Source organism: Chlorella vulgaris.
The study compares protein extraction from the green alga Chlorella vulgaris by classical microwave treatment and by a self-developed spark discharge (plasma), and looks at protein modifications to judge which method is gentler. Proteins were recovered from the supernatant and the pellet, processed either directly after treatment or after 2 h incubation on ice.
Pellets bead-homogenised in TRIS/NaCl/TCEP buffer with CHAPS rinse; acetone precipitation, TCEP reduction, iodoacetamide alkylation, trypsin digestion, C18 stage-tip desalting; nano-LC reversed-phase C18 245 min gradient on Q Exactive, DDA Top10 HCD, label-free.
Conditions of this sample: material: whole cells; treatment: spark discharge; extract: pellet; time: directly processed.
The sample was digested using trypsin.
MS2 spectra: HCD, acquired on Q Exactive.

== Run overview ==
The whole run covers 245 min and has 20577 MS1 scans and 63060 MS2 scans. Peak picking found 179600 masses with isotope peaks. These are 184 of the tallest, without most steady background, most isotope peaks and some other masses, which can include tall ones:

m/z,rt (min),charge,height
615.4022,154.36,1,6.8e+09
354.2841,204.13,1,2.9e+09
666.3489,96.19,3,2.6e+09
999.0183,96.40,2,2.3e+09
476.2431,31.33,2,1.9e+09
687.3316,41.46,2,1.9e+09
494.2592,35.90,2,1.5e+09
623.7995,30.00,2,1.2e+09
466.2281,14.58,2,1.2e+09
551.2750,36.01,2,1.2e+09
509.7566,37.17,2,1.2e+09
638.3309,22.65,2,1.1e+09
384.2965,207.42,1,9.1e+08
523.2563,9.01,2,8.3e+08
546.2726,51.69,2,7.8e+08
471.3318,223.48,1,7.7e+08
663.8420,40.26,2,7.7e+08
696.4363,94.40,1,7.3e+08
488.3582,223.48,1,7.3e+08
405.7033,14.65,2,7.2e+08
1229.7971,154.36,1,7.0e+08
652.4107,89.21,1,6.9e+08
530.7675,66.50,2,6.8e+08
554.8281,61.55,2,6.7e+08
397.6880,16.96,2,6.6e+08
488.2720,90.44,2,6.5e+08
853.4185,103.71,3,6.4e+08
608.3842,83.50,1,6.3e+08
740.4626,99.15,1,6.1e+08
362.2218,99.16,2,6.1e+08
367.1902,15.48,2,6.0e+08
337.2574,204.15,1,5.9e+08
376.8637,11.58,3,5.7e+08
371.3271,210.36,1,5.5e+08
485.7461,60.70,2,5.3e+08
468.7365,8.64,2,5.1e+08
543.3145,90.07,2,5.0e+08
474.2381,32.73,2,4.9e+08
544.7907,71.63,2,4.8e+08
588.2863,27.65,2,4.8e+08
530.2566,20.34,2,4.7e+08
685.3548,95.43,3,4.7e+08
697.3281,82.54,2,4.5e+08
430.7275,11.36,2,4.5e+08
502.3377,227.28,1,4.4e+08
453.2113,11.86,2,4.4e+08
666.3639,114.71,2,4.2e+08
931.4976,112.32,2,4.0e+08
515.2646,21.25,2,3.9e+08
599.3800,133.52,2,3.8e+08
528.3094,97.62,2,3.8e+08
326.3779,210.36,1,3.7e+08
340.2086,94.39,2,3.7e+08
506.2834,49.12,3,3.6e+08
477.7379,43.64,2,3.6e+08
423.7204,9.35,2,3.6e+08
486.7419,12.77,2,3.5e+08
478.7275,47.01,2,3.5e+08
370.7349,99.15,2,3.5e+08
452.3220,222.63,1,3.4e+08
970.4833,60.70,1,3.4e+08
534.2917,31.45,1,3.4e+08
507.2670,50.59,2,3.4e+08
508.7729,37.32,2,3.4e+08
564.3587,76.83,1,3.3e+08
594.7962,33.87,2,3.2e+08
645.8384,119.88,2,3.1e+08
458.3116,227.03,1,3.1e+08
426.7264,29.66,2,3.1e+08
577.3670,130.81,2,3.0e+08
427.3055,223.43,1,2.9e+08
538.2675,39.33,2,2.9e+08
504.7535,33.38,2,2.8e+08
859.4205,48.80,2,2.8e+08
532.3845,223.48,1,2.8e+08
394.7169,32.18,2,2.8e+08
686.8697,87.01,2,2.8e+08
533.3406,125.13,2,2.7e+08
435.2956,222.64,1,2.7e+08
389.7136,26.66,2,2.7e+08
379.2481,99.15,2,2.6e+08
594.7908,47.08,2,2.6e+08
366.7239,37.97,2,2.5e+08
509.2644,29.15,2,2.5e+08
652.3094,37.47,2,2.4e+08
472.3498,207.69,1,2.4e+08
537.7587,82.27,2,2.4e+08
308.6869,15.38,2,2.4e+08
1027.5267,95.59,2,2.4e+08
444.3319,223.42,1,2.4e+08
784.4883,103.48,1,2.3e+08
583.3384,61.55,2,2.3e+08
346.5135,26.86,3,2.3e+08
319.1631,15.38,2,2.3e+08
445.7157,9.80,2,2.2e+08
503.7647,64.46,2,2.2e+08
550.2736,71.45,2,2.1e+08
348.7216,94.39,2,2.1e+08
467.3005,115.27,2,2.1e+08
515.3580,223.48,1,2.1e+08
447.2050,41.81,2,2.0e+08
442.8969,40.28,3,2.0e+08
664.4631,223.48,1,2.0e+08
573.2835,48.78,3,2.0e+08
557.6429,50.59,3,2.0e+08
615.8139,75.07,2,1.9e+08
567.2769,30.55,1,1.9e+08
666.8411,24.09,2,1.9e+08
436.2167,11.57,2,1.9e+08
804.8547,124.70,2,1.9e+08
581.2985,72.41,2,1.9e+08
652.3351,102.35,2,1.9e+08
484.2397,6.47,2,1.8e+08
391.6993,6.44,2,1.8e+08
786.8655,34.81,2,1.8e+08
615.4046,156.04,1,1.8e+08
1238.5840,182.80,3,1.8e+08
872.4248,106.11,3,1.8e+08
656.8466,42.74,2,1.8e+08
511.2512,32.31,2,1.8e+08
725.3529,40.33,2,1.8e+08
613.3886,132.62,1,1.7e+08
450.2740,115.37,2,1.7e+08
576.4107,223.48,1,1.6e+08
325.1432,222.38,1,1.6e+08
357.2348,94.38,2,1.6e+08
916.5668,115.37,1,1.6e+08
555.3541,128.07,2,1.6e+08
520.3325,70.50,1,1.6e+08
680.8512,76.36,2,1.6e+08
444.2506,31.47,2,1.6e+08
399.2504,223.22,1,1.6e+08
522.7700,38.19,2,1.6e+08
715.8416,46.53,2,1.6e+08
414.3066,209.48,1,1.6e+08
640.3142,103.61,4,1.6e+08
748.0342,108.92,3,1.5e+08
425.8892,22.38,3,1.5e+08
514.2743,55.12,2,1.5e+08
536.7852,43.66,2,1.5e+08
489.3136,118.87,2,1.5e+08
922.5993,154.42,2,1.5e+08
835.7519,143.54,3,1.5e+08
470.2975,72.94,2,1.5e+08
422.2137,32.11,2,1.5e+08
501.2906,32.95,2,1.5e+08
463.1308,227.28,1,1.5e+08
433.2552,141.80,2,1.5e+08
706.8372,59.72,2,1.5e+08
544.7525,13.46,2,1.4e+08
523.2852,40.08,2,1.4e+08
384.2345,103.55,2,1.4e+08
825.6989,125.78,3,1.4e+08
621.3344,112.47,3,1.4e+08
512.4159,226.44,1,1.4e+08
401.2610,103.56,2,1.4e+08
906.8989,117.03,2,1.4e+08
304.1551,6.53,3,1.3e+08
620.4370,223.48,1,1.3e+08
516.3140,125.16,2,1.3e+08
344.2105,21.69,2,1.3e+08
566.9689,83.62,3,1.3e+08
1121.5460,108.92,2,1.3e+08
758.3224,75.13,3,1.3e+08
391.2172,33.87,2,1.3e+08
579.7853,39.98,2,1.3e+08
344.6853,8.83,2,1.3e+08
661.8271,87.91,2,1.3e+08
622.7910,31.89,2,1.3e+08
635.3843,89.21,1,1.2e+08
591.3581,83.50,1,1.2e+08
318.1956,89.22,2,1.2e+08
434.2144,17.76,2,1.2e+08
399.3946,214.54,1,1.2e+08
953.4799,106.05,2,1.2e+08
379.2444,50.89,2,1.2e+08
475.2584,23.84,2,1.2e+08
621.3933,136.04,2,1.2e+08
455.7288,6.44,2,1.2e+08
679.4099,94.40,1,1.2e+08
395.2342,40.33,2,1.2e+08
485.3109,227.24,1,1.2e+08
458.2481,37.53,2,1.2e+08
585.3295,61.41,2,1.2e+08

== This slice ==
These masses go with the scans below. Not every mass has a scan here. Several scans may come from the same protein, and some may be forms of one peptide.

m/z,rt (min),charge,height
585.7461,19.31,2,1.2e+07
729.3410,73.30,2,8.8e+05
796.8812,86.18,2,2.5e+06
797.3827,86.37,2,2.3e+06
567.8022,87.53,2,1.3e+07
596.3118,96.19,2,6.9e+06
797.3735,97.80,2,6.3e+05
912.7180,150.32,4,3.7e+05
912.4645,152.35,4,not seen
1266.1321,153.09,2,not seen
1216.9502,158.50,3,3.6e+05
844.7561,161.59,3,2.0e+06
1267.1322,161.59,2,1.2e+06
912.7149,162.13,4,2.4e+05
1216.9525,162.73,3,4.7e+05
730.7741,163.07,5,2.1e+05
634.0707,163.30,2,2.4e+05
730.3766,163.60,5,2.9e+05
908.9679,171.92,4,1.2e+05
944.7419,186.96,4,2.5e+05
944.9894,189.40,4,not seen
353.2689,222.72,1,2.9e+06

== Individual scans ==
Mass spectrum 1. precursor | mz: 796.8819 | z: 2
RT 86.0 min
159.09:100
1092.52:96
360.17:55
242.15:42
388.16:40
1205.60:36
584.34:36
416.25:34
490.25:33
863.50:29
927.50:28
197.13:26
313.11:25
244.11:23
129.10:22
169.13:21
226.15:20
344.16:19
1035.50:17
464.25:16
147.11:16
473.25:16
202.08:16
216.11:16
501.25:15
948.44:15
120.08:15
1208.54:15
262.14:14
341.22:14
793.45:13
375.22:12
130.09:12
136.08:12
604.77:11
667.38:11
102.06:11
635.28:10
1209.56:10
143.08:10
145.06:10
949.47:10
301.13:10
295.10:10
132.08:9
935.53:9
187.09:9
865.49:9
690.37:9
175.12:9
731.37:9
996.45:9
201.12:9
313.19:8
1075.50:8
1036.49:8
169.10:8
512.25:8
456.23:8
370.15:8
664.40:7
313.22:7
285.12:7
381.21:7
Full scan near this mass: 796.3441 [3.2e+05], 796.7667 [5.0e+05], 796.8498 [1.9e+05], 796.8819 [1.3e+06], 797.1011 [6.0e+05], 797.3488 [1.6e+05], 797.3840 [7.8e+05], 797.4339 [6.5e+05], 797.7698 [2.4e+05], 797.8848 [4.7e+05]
Fragment matches:
- 147.11: y1 +K
- 262.14: y2 +D
- 375.22: y3 +L
- 490.25: y4 +D
- 690.37: y6 +SI
- 1035.50: y10
- 1092.52: y11 +G
- 1205.60: y12 +L
- 145.06: b2 +SG
- 202.08: b3 +G
- 388.16: b4 +W
- 501.25: b5 +L
- 129.10: y1-H2O
- 130.09: y1-NH3
- 1075.50: y11-NH3
- 370.15: b4-H2O
- 360.17: a4
- 473.25: a5
- 159.09: Imm-W
Call: SGGWLGSGSNSIDLDK
Confidence in the match: very high

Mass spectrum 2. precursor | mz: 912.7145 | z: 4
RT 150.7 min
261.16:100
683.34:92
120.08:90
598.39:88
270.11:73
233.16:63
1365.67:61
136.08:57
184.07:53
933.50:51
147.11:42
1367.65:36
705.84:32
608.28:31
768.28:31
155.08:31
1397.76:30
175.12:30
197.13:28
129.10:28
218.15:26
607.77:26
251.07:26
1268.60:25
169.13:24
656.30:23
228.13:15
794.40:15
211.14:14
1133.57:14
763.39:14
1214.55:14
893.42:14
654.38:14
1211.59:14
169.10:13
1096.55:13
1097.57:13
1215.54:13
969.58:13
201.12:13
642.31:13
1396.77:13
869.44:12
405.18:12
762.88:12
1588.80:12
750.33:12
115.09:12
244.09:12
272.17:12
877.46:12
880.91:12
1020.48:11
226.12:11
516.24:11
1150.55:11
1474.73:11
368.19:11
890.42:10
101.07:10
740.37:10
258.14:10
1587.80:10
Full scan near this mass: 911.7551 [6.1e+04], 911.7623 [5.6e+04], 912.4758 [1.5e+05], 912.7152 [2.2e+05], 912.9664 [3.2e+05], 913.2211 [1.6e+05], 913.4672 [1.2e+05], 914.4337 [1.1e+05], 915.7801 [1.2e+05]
Fragment matches:
- 147.11: y1 +K
- 218.15: y2 +A
- 598.39: y6
- 933.50: y9 +GYD
- 1211.59: y11 +DY
- 1365.67: y13 +PG
- 683.34: y13++
- 261.16: b2 +LF
- 794.40: b14++
- 129.10: y1-H2O
- 201.12: y2-NH3
- 1133.57: b21-NH3++
- 233.16: a2
- 155.08: int PG
- 169.13: int PV-CO
- 197.13: int PV
- 211.14: int LP
- 228.13: int IN
- 270.11: int PGD
- 120.08: Imm-F
- 136.08: Imm-Y
Call: LFLPGGLM(ox)DRDEINPVLN(deam)GTLPGDYGYDPLGLAK
Confidence in the match: moderate
Competing matches: LFLPGGLM(ox)DRDEINPVLNGTLPGDYGYDPLGLAK via the M+1 peak, very low

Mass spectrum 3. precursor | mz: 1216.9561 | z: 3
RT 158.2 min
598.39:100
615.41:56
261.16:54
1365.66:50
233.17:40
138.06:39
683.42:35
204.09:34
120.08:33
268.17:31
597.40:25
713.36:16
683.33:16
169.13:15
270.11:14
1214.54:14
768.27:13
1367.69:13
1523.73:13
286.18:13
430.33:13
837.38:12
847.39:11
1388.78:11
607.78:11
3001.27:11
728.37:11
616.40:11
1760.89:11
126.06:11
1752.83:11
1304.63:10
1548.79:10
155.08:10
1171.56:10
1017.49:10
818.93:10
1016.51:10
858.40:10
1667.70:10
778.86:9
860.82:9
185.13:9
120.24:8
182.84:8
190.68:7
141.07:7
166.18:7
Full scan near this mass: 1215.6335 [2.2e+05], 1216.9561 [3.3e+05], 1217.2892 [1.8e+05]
Fragment matches:
- 598.39: y6
- 1365.66: y13
- 683.33: y13++
- 818.93: y16++ +GTL
- 261.16: b2 +LF
- 728.37: b13-H2O++
- 233.17: a2
- 268.17: int LPG
- 270.11: int PGD
- 120.08: Imm-F
Call: LFLPGGLM(ox)DRDEINPVLNGTLPGDYGYDPLGLAK via the M+2 peak
Confidence in the match: low
Competing matches: LFLP(ox)GGLMDRDEINPVLNGTLPGDYGYDPLGLAK via the M+2 peak, very low; LFLPGGLM(ox)DRDEINPVLN(deam)GTLPGDYGYDPLGLAK via the M+1 peak, very low

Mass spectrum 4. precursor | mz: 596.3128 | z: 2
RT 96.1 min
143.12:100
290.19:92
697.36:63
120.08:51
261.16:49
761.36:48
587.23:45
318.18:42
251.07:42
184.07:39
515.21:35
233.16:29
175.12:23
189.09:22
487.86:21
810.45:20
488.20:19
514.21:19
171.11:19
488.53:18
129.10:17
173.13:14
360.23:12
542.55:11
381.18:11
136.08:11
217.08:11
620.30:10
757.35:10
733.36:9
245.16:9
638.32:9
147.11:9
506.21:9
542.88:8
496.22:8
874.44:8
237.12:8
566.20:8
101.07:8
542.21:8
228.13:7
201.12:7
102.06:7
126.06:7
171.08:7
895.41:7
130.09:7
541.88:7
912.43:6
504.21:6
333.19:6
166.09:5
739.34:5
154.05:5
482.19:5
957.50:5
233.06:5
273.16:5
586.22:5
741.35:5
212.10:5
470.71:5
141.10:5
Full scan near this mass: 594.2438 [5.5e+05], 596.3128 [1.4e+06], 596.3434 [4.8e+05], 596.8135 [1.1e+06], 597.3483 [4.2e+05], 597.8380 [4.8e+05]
Fragment matches:
- 175.12: y1 +R
- 761.36: y7
- 381.18: y7++
- 874.44: y8 +L
- 171.11: b1 +(cam)-L
- 318.18: b2 +F
- 697.36: y7-CH4SO
- 810.45: y8-CH4SO
- 143.12: a1
- 290.19: a2
- 212.10: int PGG
- 228.13: int GGL
- 120.08: Imm-F
Call: (cam)-LFLPGGLM(ox)DR
Confidence in the match: very low

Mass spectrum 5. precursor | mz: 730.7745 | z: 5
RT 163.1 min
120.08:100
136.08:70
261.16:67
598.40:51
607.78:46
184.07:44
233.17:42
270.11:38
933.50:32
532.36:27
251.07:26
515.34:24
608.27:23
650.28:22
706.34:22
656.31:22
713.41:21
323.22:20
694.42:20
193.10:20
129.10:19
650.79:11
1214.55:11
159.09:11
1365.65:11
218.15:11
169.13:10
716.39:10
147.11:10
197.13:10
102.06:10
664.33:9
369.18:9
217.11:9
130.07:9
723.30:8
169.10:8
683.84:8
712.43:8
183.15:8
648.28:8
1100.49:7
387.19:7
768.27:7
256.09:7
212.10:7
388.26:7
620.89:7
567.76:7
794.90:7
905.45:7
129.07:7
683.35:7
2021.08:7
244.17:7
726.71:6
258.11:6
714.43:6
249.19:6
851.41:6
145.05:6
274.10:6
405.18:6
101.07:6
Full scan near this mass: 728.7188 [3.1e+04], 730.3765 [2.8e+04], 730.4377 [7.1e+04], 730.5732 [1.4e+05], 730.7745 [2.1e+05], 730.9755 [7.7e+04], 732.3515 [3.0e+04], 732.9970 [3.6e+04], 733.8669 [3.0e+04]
Fragment matches:
- 147.11: y1 +K
- 218.15: y2 +A
- 388.26: y4 +GL
- 598.40: y6 +PL
- 713.41: y7 +D
- 933.50: y9 +GY
- 1365.65: y13
- 683.35: y13++
- 261.16: b2 +LF
- 129.10: y1-H2O
- 233.17: a2
- 212.10: int PGG
- 256.09: int N(deam)GT-H2O
- 270.11: int PGD
- 274.10: int N(deam)GT
- 387.19: int LN(deam)GT
- 102.06: Imm-E
- 120.08: Imm-F
- 136.08: Imm-Y
Call: LFLPGGLM(ox)DRDEINPVLN(deam)GTLPGDYGYDPLGLAK via the M+2 peak
Confidence in the match: very low
Competing matches: LFLPGGLM(ox)DRDEIN(deam)PVLNGTLPGDYGYDPLGLAK via the M+2 peak, very low; LFLPGGLM(ox)DRDEINPVLNGTLPGDYGYDPLGLAK via the M+3 peak, very low; LFLP(ox)GGLMDRDEINPVLNGTLPGDYGYDPLGLAK via the M+3 peak, very low

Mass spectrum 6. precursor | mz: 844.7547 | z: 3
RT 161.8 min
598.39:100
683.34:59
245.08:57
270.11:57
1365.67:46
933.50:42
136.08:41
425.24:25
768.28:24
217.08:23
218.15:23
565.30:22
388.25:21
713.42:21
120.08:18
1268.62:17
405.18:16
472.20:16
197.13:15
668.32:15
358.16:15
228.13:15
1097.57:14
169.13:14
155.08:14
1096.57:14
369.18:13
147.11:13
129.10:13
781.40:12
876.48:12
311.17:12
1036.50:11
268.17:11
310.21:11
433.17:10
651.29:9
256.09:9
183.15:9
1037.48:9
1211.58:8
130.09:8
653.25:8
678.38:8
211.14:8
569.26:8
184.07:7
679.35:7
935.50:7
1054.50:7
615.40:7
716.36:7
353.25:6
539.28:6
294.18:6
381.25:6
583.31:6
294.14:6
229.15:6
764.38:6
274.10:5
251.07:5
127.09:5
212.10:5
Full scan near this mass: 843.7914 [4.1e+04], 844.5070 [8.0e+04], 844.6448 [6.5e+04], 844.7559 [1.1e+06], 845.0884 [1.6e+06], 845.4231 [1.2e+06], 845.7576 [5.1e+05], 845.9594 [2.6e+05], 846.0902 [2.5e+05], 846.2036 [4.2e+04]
Fragment matches:
- 147.11: y1 +K
- 218.15: y2 +A
- 388.25: y4 +GL
- 598.39: y6 +PL
- 713.42: y7 +D
- 876.48: y8 +Y
- 933.50: y9 +G
- 1096.57: y10 +Y
- 1211.58: y11 +D
- 1268.62: y12 +G
- 1365.67: y13 +P
- 683.34: y13++
- 245.08: b2 +DE
- 358.16: b3 +I
- 472.20: b4 +N
- 569.26: b5 +P
- 668.32: b6 +V
- 781.40: b7 +L
- 1054.50: b10 +N(deam)GT
- 129.10: y1-H2O
- 130.09: y1-NH3
- 651.29: b6-NH3
- 764.38: b7-NH3
- 1036.50: b10-H2O
- 1037.48: b10-NH3
- 217.08: a2
- 127.09: int PG-CO
- 155.08: int PG
- 169.13: int PV-CO
- 183.15: int LP-CO
- 197.13: int PV
- 211.14: int LP
- 212.10: int NP
- 228.13: int IN
- 256.09: int N(deam)GT-H2O
- 268.17: int LPG
- 270.11: int PGD
- 274.10: int N(deam)GT
- 310.21: int PVL
- 311.17: int NPV
- 381.25: int PLGL
- 425.24: int PVLN(deam)
- 433.17: int PGDY
- 583.31: int PVLN(deam)GT
- 653.25: int PGDYGY
- 136.08: Imm-Y
- 1097.57: y10 iso1
Call: DEINPVLN(deam)GTLPGDYGYDPLGLAK
Confidence in the match: high

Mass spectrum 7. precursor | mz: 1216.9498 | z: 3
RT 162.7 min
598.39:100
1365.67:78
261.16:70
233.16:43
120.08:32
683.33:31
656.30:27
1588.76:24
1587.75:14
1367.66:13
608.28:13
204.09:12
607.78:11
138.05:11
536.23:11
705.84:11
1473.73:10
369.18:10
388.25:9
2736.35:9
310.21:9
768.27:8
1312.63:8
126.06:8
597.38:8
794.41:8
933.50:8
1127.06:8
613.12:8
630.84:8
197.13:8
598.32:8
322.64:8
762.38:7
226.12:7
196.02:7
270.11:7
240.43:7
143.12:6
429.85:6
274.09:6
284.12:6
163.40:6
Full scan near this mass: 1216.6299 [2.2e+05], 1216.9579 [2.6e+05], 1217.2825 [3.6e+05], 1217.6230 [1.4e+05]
Fragment matches:
- 388.25: y4
- 598.39: y6 +PL
- 933.50: y9 +GYD
- 1365.67: y13
- 683.33: y13++
- 261.16: b2 +LF
- 1473.73: b13
- 1588.76: b14 +N(deam)
- 233.16: a2
- 197.13: int PV
- 270.11: int PGD
- 310.21: int PVL
- 120.08: Imm-F
Call: LFLPGGLM(ox)DRDEIN(deam)PVLNGTLPGDYGYDPLGLAK via the M+1 peak
Confidence in the match: low

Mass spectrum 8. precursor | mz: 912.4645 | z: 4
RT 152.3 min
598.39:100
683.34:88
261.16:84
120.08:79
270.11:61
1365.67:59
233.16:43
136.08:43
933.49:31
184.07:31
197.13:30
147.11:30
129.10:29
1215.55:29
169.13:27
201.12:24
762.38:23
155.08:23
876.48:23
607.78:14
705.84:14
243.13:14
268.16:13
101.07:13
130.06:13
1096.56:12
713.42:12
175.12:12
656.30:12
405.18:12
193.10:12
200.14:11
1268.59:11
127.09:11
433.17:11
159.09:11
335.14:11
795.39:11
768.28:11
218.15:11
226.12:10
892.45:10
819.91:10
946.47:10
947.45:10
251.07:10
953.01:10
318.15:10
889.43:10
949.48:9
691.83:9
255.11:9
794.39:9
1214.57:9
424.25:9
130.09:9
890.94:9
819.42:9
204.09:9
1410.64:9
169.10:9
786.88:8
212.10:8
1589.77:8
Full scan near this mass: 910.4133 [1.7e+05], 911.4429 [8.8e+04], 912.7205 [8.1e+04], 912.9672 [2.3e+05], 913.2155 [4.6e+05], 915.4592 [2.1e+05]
Relative to scan 6, the neutral mass is about 1114.59 Da heavier. Shared peaks include that scan's y2, y6, y7, y8, y9, y10, y13 and y13++.
Fragment matches:
- 147.11: y1 +K
- 218.15: y2 +A
- 598.39: y6
- 713.42: y7 +D
- 876.48: y8 +Y
- 933.49: y9 +G
- 1096.56: y10 +Y
- 1365.67: y13 +PGD
- 683.34: y13++
- 261.16: b2 +LF
- 794.39: b14++
- 892.45: b16++ +PV
- 129.10: y1-H2O
- 130.09: y1-NH3
- 200.14: y2-H2O
- 201.12: y2-NH3
- 1214.57: b11-NH3
- 233.16: a2
- 127.09: int PG-CO
- 155.08: int PG
- 169.13: int PV-CO
- 197.13: int PV
- 212.10: int NP
- 243.13: int EI
- 268.16: int LPG
- 270.11: int PGD
- 318.15: int GLM(ox)
- 424.25: int INPV
- 433.17: int GLM(ox)D
- 120.08: Imm-F
- 136.08: Imm-Y
Call: LFLPGGLM(ox)DRDEINPVLNGTLPGDYGYDPLGLAK
Confidence in the match: high

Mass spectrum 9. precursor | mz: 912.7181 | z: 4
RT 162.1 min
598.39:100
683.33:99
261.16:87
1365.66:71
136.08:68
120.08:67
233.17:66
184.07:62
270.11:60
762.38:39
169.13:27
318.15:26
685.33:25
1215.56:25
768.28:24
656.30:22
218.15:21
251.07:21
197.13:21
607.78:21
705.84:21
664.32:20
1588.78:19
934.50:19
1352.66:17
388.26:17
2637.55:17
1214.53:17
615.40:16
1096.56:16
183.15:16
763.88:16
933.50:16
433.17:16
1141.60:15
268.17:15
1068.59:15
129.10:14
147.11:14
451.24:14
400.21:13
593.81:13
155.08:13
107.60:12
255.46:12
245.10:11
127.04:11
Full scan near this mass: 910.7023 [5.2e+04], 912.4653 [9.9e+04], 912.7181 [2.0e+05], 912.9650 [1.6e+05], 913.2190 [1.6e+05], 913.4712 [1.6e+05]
Fragment matches:
- 147.11: y1 +K
- 218.15: y2 +A
- 388.26: y4 +GL
- 598.39: y6 +PL
- 933.50: y9 +GYD
- 1096.56: y10 +Y
- 1365.66: y13 +PGD
- 683.33: y13++
- 1588.78: y30++
- 261.16: b2 +LF
- 1141.60: b21++
- 129.10: y1-H2O
- 233.17: a2
- 155.08: int PG
- 169.13: int PV-CO
- 197.13: int PV
- 270.11: int PGD
- 318.15: int GLM(ox)
- 433.17: int PGDY
- 120.08: Imm-F
- 136.08: Imm-Y
- 934.50: y9 iso1
Call: LFLPGGLM(ox)DRDEINPVLNGTLPGDYGYDPLGLAK via the M+1 peak
Confidence in the match: moderate
Competing matches: LFLP(ox)GGLMDRDEINPVLNGTLPGDYGYDPLGLAK via the M+1 peak, very low

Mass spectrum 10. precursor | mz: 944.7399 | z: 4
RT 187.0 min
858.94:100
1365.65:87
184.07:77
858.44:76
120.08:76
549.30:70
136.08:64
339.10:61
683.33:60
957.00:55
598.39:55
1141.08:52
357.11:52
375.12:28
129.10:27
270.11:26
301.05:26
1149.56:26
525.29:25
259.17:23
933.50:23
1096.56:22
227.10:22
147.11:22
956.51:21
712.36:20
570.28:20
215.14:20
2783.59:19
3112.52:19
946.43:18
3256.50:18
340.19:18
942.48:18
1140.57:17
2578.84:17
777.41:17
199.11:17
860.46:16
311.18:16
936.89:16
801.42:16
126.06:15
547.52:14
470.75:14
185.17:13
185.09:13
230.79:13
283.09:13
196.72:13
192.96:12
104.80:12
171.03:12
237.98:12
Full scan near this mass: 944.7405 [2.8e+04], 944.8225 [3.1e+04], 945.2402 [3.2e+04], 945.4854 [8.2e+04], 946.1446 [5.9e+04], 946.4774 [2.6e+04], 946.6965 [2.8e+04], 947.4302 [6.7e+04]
Fragment matches:
- 147.11: y1 +K
- 598.39: y6
- 933.50: y9 +GYD
- 1096.56: y10 +Y
- 1365.65: y13 +PGD
- 683.33: y13++
- 801.42: b14++
- 858.44: b15++ +N
- 956.51: b17++ +PV
- 129.10: y1-H2O
- 1140.57: b21-NH3++
- 270.11: int PGD
- 120.08: Imm-F
- 136.08: Imm-Y
- 858.94: b15++ iso1
- 957.00: b17++ iso1
- 1141.08: b21-NH3++ iso1
Call: KLFLPGGLM(ox)DRDEINPVLNGTLPGDYGYDPLGLAK via the M+1 peak
Confidence in the match: very low
Competing matches: KLFLPGGLM(ox)DRDEINPVLN(deam)GTLPGDYGYDPLGLAK, very low; KLFLP(ox)GGLMDRDEINPVLNGTLPGDYGYDPLGLAK via the M+1 peak, very low

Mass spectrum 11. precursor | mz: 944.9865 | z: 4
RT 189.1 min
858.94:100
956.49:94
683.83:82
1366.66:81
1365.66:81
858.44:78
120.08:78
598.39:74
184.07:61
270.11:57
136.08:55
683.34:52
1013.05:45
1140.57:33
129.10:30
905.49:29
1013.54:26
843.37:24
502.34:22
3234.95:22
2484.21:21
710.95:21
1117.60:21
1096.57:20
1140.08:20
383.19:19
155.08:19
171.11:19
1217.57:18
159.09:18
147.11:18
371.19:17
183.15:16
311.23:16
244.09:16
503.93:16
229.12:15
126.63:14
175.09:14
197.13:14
Fragment matches:
- 147.11: y1 +K
- 598.39: y6
- 1096.57: y10
- 1365.66: y13 +PGD
- 683.34: y13++
- 502.34: b4
- 858.44: b15++
- 956.49: b17++ +PV
- 1013.05: b18++ +L
- 129.10: y1-H2O
- 1140.57: b21-H2O++
- 155.08: int PG
- 171.11: int GL
- 229.12: int LN(deam)
- 270.11: int PGD
- 383.19: int LPGD
- 120.08: Imm-F
- 136.08: Imm-Y
- 858.94: b15++ iso1
- 1366.66: y13 iso1
Call: KLFLPGGLM(ox)DRDEINPVLN(deam)GTLPGDYGYDPLGLAK via the M+1 peak
Confidence in the match: low

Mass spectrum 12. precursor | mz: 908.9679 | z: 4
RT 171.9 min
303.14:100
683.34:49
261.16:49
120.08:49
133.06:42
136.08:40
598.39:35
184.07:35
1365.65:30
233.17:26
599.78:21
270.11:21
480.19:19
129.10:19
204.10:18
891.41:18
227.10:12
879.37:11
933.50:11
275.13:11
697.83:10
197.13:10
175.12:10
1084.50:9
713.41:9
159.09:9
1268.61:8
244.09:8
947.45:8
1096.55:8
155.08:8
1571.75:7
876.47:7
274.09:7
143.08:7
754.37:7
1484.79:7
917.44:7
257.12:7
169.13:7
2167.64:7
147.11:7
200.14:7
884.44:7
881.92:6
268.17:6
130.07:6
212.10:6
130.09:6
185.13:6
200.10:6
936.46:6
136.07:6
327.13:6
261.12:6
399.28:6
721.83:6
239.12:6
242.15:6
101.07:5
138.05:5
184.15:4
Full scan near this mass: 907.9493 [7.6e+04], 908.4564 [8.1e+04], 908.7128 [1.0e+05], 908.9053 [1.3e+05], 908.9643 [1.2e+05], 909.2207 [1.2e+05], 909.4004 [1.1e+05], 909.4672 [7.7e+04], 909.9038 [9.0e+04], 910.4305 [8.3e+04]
Fragment matches:
- 147.11: y1 +K
- 598.39: y6
- 713.41: y7 +D
- 876.47: y8 +Y
- 933.50: y9 +G
- 1096.55: y10 +Y
- 1268.61: y12 +GD
- 1365.65: y13 +P
- 683.34: y13++
- 261.16: b2 +LF
- 884.44: b16++
- 129.10: y1-H2O
- 130.09: y1-NH3
- 200.14: y2-H2O
- 1571.75: y30-H2O++
- 233.17: a2
- 212.10: int PGG
- 242.15: int GLA
- 268.17: int LPG
- 270.11: int PGD
- 120.08: Imm-F
- 136.08: Imm-Y
Call: LFLPGGLMDRDEINPVLNGTLPGDYGYDPLGLAK via the M+2 peak
Confidence in the match: low
Competing matches: LFLPGGLMDRDEINPVLN(deam)GTLPGDYGYDPLGLAK via the M+1 peak, low

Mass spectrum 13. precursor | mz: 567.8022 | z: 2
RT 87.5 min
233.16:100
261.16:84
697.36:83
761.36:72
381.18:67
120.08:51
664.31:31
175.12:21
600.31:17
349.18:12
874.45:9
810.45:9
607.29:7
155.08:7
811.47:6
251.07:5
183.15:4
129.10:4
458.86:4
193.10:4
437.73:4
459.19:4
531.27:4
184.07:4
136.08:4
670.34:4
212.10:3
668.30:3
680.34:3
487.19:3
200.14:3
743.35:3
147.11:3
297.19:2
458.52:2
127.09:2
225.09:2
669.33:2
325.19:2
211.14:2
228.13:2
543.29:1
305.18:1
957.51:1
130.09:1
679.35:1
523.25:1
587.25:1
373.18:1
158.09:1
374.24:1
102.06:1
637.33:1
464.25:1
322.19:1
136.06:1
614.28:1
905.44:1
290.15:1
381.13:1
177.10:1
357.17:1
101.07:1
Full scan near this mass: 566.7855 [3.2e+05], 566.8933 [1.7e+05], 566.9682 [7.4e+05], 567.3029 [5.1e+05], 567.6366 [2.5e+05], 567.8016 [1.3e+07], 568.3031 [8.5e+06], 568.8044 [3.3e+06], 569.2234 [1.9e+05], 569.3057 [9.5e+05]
Fragment matches:
- 175.12: y1 +R
- 290.15: y2 +D
- 607.29: y5 +GLM(ox)
- 664.31: y6 +G
- 761.36: y7 +P
- 381.18: y7++
- 874.45: y8 +L
- 437.73: y8++
- 261.16: b2 +LF
- 374.24: b3 +L
- 158.09: y1-NH3
- 373.18: y3-CH4SO
- 543.29: y5-CH4SO
- 600.31: y6-CH4SO
- 697.36: y7-CH4SO
- 743.35: y7-H2O
- 349.18: y7-CH4SO++
- 810.45: y8-CH4SO
- 957.51: y9-CH4SO
- 233.16: a2
- 127.09: int PG-CO
- 155.08: int PG
- 183.15: int LP-CO
- 211.14: int LP
- 212.10: int PGG
- 228.13: int GGL
- 325.19: int LPGG
- 587.25: int PGGLM(ox)D
- 120.08: Imm-F
Call: LFLPGGLM(ox)DR
Confidence in the match: very high

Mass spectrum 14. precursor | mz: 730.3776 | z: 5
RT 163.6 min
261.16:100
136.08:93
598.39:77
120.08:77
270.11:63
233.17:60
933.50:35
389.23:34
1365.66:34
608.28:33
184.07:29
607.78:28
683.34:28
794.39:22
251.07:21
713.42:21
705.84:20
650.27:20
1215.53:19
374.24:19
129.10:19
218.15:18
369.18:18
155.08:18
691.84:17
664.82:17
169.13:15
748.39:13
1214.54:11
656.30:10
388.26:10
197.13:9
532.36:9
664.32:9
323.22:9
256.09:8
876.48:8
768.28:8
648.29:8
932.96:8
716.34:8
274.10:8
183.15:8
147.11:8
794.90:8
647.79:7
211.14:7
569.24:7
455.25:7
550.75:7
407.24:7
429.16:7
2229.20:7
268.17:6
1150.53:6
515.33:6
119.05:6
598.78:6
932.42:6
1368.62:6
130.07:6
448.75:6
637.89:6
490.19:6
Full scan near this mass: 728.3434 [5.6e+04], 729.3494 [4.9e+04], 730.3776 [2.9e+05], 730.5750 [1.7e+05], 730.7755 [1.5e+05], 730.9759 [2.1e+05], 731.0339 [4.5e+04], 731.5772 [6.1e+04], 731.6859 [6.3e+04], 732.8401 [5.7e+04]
Fragment matches:
- 147.11: y1 +K
- 218.15: y2 +A
- 388.26: y4 +GL
- 598.39: y6 +PL
- 713.42: y7 +D
- 876.48: y8 +Y
- 933.50: y9 +G
- 1365.66: y13
- 683.34: y13++
- 261.16: b2 +LF
- 374.24: b3 +L
- 794.39: b14++
- 129.10: y1-H2O
- 233.17: a2
- 155.08: int PG
- 169.13: int PV-CO
- 183.15: int LP-CO
- 197.13: int PV
- 211.14: int LP
- 268.17: int LPG
- 270.11: int PGD
- 490.19: int PGDYG
- 120.08: Imm-F
- 136.08: Imm-Y
Call: LFLPGGLM(ox)DRDEINPVLNGTLPGDYGYDPLGLAK via the M+1 peak
Confidence in the match: low
Competing matches: LFLPGGLM(ox)DRDEINPVLN(deam)GTLPGDYGYDPLGLAK, very low; LFLP(ox)GGLMDRDEINPVLNGTLPGDYGYDPLGLAK via the M+1 peak, very low

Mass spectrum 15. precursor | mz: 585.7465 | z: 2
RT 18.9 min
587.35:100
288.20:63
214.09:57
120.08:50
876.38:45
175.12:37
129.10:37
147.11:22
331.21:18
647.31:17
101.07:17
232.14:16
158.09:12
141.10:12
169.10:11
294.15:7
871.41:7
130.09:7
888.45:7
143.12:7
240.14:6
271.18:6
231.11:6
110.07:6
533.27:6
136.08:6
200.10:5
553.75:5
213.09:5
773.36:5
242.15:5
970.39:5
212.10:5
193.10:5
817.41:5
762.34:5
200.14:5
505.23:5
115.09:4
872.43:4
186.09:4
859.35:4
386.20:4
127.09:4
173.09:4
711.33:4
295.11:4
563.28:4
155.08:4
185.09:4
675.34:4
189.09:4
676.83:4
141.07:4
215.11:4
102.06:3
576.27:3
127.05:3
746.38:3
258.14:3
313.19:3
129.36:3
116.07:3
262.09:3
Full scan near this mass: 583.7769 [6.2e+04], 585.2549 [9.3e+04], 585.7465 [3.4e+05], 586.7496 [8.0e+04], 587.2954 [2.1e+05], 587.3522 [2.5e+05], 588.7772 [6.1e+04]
Fragment matches:
- 175.12: y1 +R
- 232.14: y2 +G
- 331.21: y3 +V
- 533.27: y5 +SD
- 647.31: y6 +N
- 762.34: y7 +D
- 876.38: y8 +N
- 295.11: b2 +FM(ox)
- 158.09: y1-NH3
- 215.11: y2-NH3
- 859.35: y8-NH3
- 231.11: b2-CH4SO
- 553.75: p-CH4SO++
- 120.08: Imm-F
Call: FM(ox)NDNSDVGR
Confidence in the match: very high

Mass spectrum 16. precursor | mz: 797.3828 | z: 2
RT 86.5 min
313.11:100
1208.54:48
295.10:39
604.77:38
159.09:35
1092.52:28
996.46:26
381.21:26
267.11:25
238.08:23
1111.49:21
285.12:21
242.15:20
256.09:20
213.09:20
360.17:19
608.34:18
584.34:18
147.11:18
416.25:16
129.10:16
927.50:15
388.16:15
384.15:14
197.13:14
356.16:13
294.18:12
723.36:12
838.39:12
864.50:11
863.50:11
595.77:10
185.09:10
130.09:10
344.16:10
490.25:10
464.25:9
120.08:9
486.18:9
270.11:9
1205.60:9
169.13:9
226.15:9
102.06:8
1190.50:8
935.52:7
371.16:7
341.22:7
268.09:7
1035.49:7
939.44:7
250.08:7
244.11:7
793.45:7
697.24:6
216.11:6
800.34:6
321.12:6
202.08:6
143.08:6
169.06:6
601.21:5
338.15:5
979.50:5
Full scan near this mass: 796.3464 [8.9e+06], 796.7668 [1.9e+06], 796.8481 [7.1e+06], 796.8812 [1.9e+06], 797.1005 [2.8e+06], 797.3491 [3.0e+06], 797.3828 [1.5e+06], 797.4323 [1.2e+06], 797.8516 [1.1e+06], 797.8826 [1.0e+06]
Fragment matches:
- 147.11: y1 +K
- 490.25: y4 +DLD
- 1035.49: y10
- 1092.52: y11 +G
- 1205.60: y12 +L
- 202.08: b3 +SGG
- 388.16: b4 +W
- 129.10: y1-H2O
- 130.09: y1-NH3
- 360.17: a4
- 159.09: Imm-W
Call: SGGWLGSGSNSIDLDK via the M+1 peak
Confidence in the match: high

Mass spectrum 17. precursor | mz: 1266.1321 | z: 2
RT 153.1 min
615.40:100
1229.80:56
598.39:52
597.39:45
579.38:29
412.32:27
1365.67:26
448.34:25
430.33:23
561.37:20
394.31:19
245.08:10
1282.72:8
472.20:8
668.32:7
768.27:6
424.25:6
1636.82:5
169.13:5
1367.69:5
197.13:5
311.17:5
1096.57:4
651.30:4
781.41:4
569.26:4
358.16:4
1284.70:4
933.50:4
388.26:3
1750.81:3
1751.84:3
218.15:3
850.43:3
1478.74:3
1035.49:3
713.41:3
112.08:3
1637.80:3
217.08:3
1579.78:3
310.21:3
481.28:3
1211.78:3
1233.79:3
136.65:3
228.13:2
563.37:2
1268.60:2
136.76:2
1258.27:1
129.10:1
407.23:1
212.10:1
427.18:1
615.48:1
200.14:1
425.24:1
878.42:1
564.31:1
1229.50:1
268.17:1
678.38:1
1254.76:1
Against scan 6, the neutral mass is about 0.99 Da lighter. Recurring here: that scan's y2, y4, y6, y7, y9, y10, y12 and y13.
Fragment matches:
- 218.15: y2 +AK
- 388.26: y4 +GL
- 598.39: y6 +PL
- 713.41: y7 +D
- 933.50: y9 +GY
- 1096.57: y10 +Y
- 1268.60: y12 +GD
- 1365.67: y13 +P
- 1478.74: y14 +L
- 1636.82: y16 +GT
- 245.08: b2 +DE
- 358.16: b3 +I
- 472.20: b4 +N
- 569.26: b5 +P
- 668.32: b6 +V
- 781.41: b7 +L
- 129.10: y1-H2O
- 200.14: y2-H2O
- 651.30: b6-NH3
- 878.42: b8-NH3
- 1637.80: b16-H2O
- 217.08: a2
- 268.17: int LPG
- 310.21: int PVL
- 311.17: int NPV
- 424.25: int INPV
- 481.28: int PVLNG
Call: DEINPVLNGTLPGDYGYDPLGLAK
Confidence in the match: very high

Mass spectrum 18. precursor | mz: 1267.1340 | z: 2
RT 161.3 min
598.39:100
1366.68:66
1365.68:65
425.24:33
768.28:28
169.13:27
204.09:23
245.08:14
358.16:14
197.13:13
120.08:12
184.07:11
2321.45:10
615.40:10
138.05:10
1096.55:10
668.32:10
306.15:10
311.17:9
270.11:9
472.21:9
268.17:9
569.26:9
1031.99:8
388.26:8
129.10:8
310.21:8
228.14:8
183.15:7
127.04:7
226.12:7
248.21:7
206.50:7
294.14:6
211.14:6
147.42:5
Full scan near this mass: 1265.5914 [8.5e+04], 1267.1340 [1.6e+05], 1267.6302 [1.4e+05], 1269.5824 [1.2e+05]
Fragment matches:
- 388.26: y4
- 598.39: y6 +PL
- 1096.55: y10
- 1365.68: y13 +PGD
- 245.08: b2 +DE
- 358.16: b3 +I
- 472.21: b4 +N
- 569.26: b5 +P
- 668.32: b6 +V
- 129.10: y1-H2O
- 268.17: int LPG
- 270.11: int PGD
- 310.21: int PVL
- 311.17: int NPV
- 425.24: int PVLN(deam)
- 1366.68: y13 iso1
Call: DEINPVLN(deam)GTLPGDYGYDPLGLAK via the M+1 peak
Confidence in the match: moderate
Competing matches: DEINPVLNGTLPGDYGYDPLGLAK via the M+2 peak, very low

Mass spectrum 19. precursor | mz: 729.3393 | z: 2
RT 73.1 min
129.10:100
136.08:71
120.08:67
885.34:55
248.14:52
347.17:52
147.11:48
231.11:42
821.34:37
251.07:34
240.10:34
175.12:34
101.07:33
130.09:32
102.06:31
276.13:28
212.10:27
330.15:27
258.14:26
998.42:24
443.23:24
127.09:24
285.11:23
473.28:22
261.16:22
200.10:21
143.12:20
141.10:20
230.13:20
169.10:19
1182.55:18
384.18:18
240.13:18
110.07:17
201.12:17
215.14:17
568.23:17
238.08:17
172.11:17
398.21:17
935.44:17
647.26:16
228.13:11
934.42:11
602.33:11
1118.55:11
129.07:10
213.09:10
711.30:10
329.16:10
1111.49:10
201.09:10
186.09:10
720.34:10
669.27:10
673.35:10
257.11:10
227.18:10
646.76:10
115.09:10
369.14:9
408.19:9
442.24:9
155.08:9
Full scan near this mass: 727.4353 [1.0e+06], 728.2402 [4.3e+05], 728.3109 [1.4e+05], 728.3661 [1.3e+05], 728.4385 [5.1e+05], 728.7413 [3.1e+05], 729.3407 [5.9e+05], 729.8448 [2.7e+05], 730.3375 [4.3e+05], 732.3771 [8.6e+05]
Fragment matches:
- 147.11: y1 +K
- 261.16: y2 +N
- 408.19: y3 +M(ox)
- 568.23: y4 +C(cam)
- 669.27: y5 +T
- 885.34: y7 +SE
- 998.42: y8 +L
- 1111.49: y9 +L
- 1182.55: y10 +A
- 276.13: b2 +QF
- 347.17: b3 +A
- 129.10: y1-H2O
- 130.09: y1-NH3
- 934.42: y8-CH4SO
- 1118.55: y10-CH4SO
- 329.16: b3-H2O
- 330.15: b3-NH3
- 442.24: b4-H2O
- 443.23: b4-NH3
- 101.07: a1
- 248.14: a2
- 720.34: p-H2O++
- 102.06: Imm-E
- 120.08: Imm-F
Call: QFALLSETC(cam)M(ox)NK
Confidence in the match: very high

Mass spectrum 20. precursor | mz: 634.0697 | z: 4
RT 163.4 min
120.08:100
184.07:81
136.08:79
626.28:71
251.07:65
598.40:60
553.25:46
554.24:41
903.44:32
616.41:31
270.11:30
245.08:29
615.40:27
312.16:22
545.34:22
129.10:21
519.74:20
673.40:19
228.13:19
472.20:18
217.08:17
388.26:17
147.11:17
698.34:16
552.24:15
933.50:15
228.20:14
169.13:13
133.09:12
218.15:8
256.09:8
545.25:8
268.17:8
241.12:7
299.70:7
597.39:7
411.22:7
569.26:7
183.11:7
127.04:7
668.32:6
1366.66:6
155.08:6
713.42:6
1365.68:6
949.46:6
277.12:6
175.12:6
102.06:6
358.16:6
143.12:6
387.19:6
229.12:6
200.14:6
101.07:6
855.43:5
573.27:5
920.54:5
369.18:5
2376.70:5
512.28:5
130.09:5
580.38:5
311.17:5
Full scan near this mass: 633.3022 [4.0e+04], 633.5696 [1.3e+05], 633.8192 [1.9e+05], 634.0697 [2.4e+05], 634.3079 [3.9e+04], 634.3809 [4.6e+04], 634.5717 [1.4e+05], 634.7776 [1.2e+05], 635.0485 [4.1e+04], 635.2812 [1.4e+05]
Fragment matches:
- 147.11: y1 +K
- 218.15: y2 +A
- 388.26: y4 +GL
- 598.40: y6 +PL
- 299.70: y6++
- 713.42: y7 +D
- 933.50: y9 +GY
- 1365.68: y13
- 245.08: b2 +DE
- 358.16: b3 +I
- 472.20: b4 +N
- 569.26: b5 +P
- 668.32: b6 +V
- 129.10: y1-H2O
- 130.09: y1-NH3
- 200.14: y2-H2O
- 552.24: b5-NH3
- 217.08: a2
- 268.17: int LPG
- 270.11: int PGD
- 311.17: int NPV
- 387.19: int LN(deam)GT
- 102.06: Imm-E
- 136.08: Imm-Y
Call: DEINPVLN(deam)GTLPGDYGYDPLGLAK via the M+1 peak
Confidence in the match: high

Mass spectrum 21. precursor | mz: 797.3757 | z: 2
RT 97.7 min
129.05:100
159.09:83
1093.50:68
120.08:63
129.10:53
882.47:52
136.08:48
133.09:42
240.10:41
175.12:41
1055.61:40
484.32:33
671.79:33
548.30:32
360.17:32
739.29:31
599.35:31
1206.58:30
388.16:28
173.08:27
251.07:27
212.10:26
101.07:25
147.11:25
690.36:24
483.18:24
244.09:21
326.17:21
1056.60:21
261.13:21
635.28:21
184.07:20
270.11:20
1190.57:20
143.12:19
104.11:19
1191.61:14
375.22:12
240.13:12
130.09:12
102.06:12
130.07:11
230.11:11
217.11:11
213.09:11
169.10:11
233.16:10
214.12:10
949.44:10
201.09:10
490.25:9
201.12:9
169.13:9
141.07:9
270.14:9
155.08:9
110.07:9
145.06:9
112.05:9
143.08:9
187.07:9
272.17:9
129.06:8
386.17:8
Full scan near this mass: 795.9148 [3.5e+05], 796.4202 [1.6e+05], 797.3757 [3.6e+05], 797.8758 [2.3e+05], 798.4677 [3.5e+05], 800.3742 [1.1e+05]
Relative to scan 1, this peptide measures about 0.99 Da heavier. Recurring here: scan 1's b2, b4, y1, y3, y4 and y6. Moved by the same mass: that scan's y11 to 1093.50, y12 to 1206.58.
Fragment matches:
- 147.11: y1 +K
- 375.22: y3 +LD
- 490.25: y4 +D
- 690.36: y6 +SI
- 949.44: y9 +GSN(deam)
- 1093.50: y11 +GS
- 1206.58: y12 +L
- 145.06: b2 +SG
- 388.16: b4 +GW
- 129.10: y1-H2O
- 130.09: y1-NH3
- 184.07: b3-H2O
- 360.17: a4
- 159.09: Imm-W
Call: SGGWLGSGSN(deam)SIDLDK
Confidence in the match: high

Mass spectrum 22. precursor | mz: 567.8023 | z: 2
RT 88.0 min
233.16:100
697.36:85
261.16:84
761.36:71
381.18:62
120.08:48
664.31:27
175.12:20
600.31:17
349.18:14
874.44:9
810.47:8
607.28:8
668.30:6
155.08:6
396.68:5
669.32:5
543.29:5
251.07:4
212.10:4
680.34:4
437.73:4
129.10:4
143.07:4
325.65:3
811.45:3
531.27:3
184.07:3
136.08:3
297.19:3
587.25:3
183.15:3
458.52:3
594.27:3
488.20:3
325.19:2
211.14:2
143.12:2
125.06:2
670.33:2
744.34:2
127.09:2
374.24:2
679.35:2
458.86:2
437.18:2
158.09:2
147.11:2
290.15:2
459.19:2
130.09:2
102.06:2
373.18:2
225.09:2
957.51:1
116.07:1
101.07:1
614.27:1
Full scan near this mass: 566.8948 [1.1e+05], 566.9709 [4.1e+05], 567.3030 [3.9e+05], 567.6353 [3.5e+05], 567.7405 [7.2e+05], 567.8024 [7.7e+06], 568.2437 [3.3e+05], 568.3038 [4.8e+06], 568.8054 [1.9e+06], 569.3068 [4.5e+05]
The same precursor as scan 13. Shared peaks include scan 13's y1, y2, y5, y6, y7, y7++, y8 and y8++.
Fragment matches:
- 175.12: y1 +R
- 290.15: y2 +D
- 437.18: y3 +M(ox)
- 607.28: y5 +GL
- 664.31: y6 +G
- 761.36: y7 +P
- 381.18: y7++
- 874.44: y8 +L
- 437.73: y8++
- 261.16: b2 +LF
- 374.24: b3 +L
- 158.09: y1-NH3
- 373.18: y3-CH4SO
- 543.29: y5-CH4SO
- 600.31: y6-CH4SO
- 697.36: y7-CH4SO
- 744.34: y7-NH3
- 349.18: y7-CH4SO++
- 957.51: y9-CH4SO
- 233.16: a2
- 127.09: int PG-CO
- 155.08: int PG
- 183.15: int LP-CO
- 211.14: int LP
- 212.10: int PGG
- 325.19: int LPGG
- 587.25: int PGGLM(ox)D
- 120.08: Imm-F
Call: LFLPGGLM(ox)DR
Confidence in the match: very high

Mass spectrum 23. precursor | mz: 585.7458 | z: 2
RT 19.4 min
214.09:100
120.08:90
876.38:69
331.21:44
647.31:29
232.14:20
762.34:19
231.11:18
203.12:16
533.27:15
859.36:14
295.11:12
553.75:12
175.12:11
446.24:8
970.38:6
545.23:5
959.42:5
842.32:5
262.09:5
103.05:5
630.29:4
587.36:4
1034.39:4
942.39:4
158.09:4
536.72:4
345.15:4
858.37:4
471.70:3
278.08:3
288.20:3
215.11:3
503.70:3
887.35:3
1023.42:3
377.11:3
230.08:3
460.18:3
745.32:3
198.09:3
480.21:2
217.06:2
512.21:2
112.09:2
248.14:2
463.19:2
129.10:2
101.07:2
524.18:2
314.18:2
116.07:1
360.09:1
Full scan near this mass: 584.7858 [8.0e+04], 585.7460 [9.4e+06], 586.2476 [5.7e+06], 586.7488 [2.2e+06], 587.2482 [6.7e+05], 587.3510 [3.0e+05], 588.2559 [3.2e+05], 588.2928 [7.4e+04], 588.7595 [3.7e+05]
Same precursor as scan 15. The peaks in common include that scan's b2, y1, y2, y3, y5, y6, y7 and y8.
Fragment matches:
- 175.12: y1 +R
- 232.14: y2 +G
- 331.21: y3 +V
- 446.24: y4 +D
- 533.27: y5 +S
- 647.31: y6 +N
- 762.34: y7 +D
- 876.38: y8 +N
- 1023.42: y9 +M(ox)
- 512.21: y9++
- 295.11: b2 +FM(ox)
- 524.18: b4 +ND
- 158.09: y1-NH3
- 215.11: y2-NH3
- 314.18: y3-NH3
- 630.29: y6-NH3
- 745.32: y7-NH3
- 858.37: y8-H2O
- 859.36: y8-NH3
- 959.42: y9-CH4SO
- 480.21: y9-CH4SO++
- 503.70: y9-NH3++
- 231.11: b2-CH4SO
- 345.15: b3-CH4SO
- 460.18: b4-CH4SO
- 553.75: p-CH4SO++
- 230.08: int ND
- 262.09: int M(ox)N
- 377.11: int M(ox)ND
- 112.09: Imm-R-NH3
- 120.08: Imm-F
Call: FM(ox)NDNSDVGR
Confidence in the match: very high

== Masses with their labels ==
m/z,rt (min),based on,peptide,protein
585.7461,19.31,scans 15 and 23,FM(ox)NDNSDVGR,Uncharacterized protein (A0A9D4TYS0)
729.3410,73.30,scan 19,QFALLSETC(cam)M(ox)NK,Uncharacterized protein (A0A9D4TYS0)
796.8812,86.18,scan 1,SGGWLGSGSNSIDLDK,"Chlorophyll a-b binding protein, chloroplastic (A0A9D4TYD8)"
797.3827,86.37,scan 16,SGGWLGSGSNSIDLDK via the M+1 peak,"Chlorophyll a-b binding protein, chloroplastic (A0A9D4TYD8)"
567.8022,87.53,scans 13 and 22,LFLPGGLM(ox)DR,"Chlorophyll a-b binding protein, chloroplastic (A0A9D4TYD8)"
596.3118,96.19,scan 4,(cam)-LFLPGGLM(ox)DR (only a guess),"Chlorophyll a-b binding protein, chloroplastic (A0A9D4TYD8), if the peptide is right"
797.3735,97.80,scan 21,SGGWLGSGSN(deam)SIDLDK,"Chlorophyll a-b binding protein, chloroplastic (A0A9D4TYD8)"
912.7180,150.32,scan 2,LFLPGGLM(ox)DRDEINPVLN(deam)GTLPGDYGYDPLGLAK (uncertain),"Chlorophyll a-b binding protein, chloroplastic (A0A9D4TYD8)"
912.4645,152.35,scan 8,LFLPGGLM(ox)DRDEINPVLNGTLPGDYGYDPLGLAK,"Chlorophyll a-b binding protein, chloroplastic (A0A9D4TYD8)"
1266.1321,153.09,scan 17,DEINPVLNGTLPGDYGYDPLGLAK,"Chlorophyll a-b binding protein, chloroplastic (A0A9D4TYD8)"
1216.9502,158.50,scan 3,LFLPGGLM(ox)DRDEINPVLNGTLPGDYGYDPLGLAK via the M+2 peak (only a guess),"Chlorophyll a-b binding protein, chloroplastic (A0A9D4TYD8), if the peptide is right"
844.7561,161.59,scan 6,DEINPVLN(deam)GTLPGDYGYDPLGLAK,"Chlorophyll a-b binding protein, chloroplastic (A0A9D4TYD8)"
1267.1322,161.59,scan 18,DEINPVLN(deam)GTLPGDYGYDPLGLAK via the M+1 peak (uncertain),"Chlorophyll a-b binding protein, chloroplastic (A0A9D4TYD8)"
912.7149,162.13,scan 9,LFLPGGLM(ox)DRDEINPVLNGTLPGDYGYDPLGLAK via the M+1 peak (site uncertain),"Chlorophyll a-b binding protein, chloroplastic (A0A9D4TYD8)"
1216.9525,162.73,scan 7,LFLPGGLM(ox)DRDEIN(deam)PVLNGTLPGDYGYDPLGLAK via the M+1 peak (uncertain),"Chlorophyll a-b binding protein, chloroplastic (A0A9D4TYD8), if the peptide is right"
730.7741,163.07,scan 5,LFLPGGLM(ox)DRDEINPVLN(deam)GTLPGDYGYDPLGLAK via the M+2 peak (only a guess),"Chlorophyll a-b binding protein, chloroplastic (A0A9D4TYD8), if the peptide is right"
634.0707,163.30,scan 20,DEINPVLN(deam)GTLPGDYGYDPLGLAK via the M+1 peak,"Chlorophyll a-b binding protein, chloroplastic (A0A9D4TYD8)"
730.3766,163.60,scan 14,LFLPGGLM(ox)DRDEINPVLNGTLPGDYGYDPLGLAK via the M+1 peak (modification uncertain),"Chlorophyll a-b binding protein, chloroplastic (A0A9D4TYD8)"
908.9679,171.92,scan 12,LFLPGGLMDRDEINPVLNGTLPGDYGYDPLGLAK via the M+2 peak (uncertain),"Chlorophyll a-b binding protein, chloroplastic (A0A9D4TYD8)"
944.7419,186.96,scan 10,KLFLPGGLM(ox)DRDEINPVLNGTLPGDYGYDPLGLAK via the M+1 peak (only a guess),"Chlorophyll a-b binding protein, chloroplastic (A0A9D4TYD8), if the peptide is right"
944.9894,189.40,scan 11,KLFLPGGLM(ox)DRDEINPVLN(deam)GTLPGDYGYDPLGLAK via the M+1 peak (uncertain),"Chlorophyll a-b binding protein, chloroplastic (A0A9D4TYD8), if the peptide is right"
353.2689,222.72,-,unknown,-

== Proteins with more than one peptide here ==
- Scans 1, 2, 6, 8, 9, 12, 13, 14, 16, 17, 18, 20, 21 and 22: 4 peptides of Chlorophyll a-b binding protein, chloroplastic (D9Q98_000506, A0A9D4TYD8). These scans cover residues 38-53 and 61-94 of its 291 residues. Scans 3, 4, 5, 7, 10 and 11 may belong here too.
- Scans 15, 19 and 23: 2 peptides of Uncharacterized protein (D9Q98_000689, A0A9D4TYS0). These scans cover residues 91-102 and 107-116 of its 202 residues.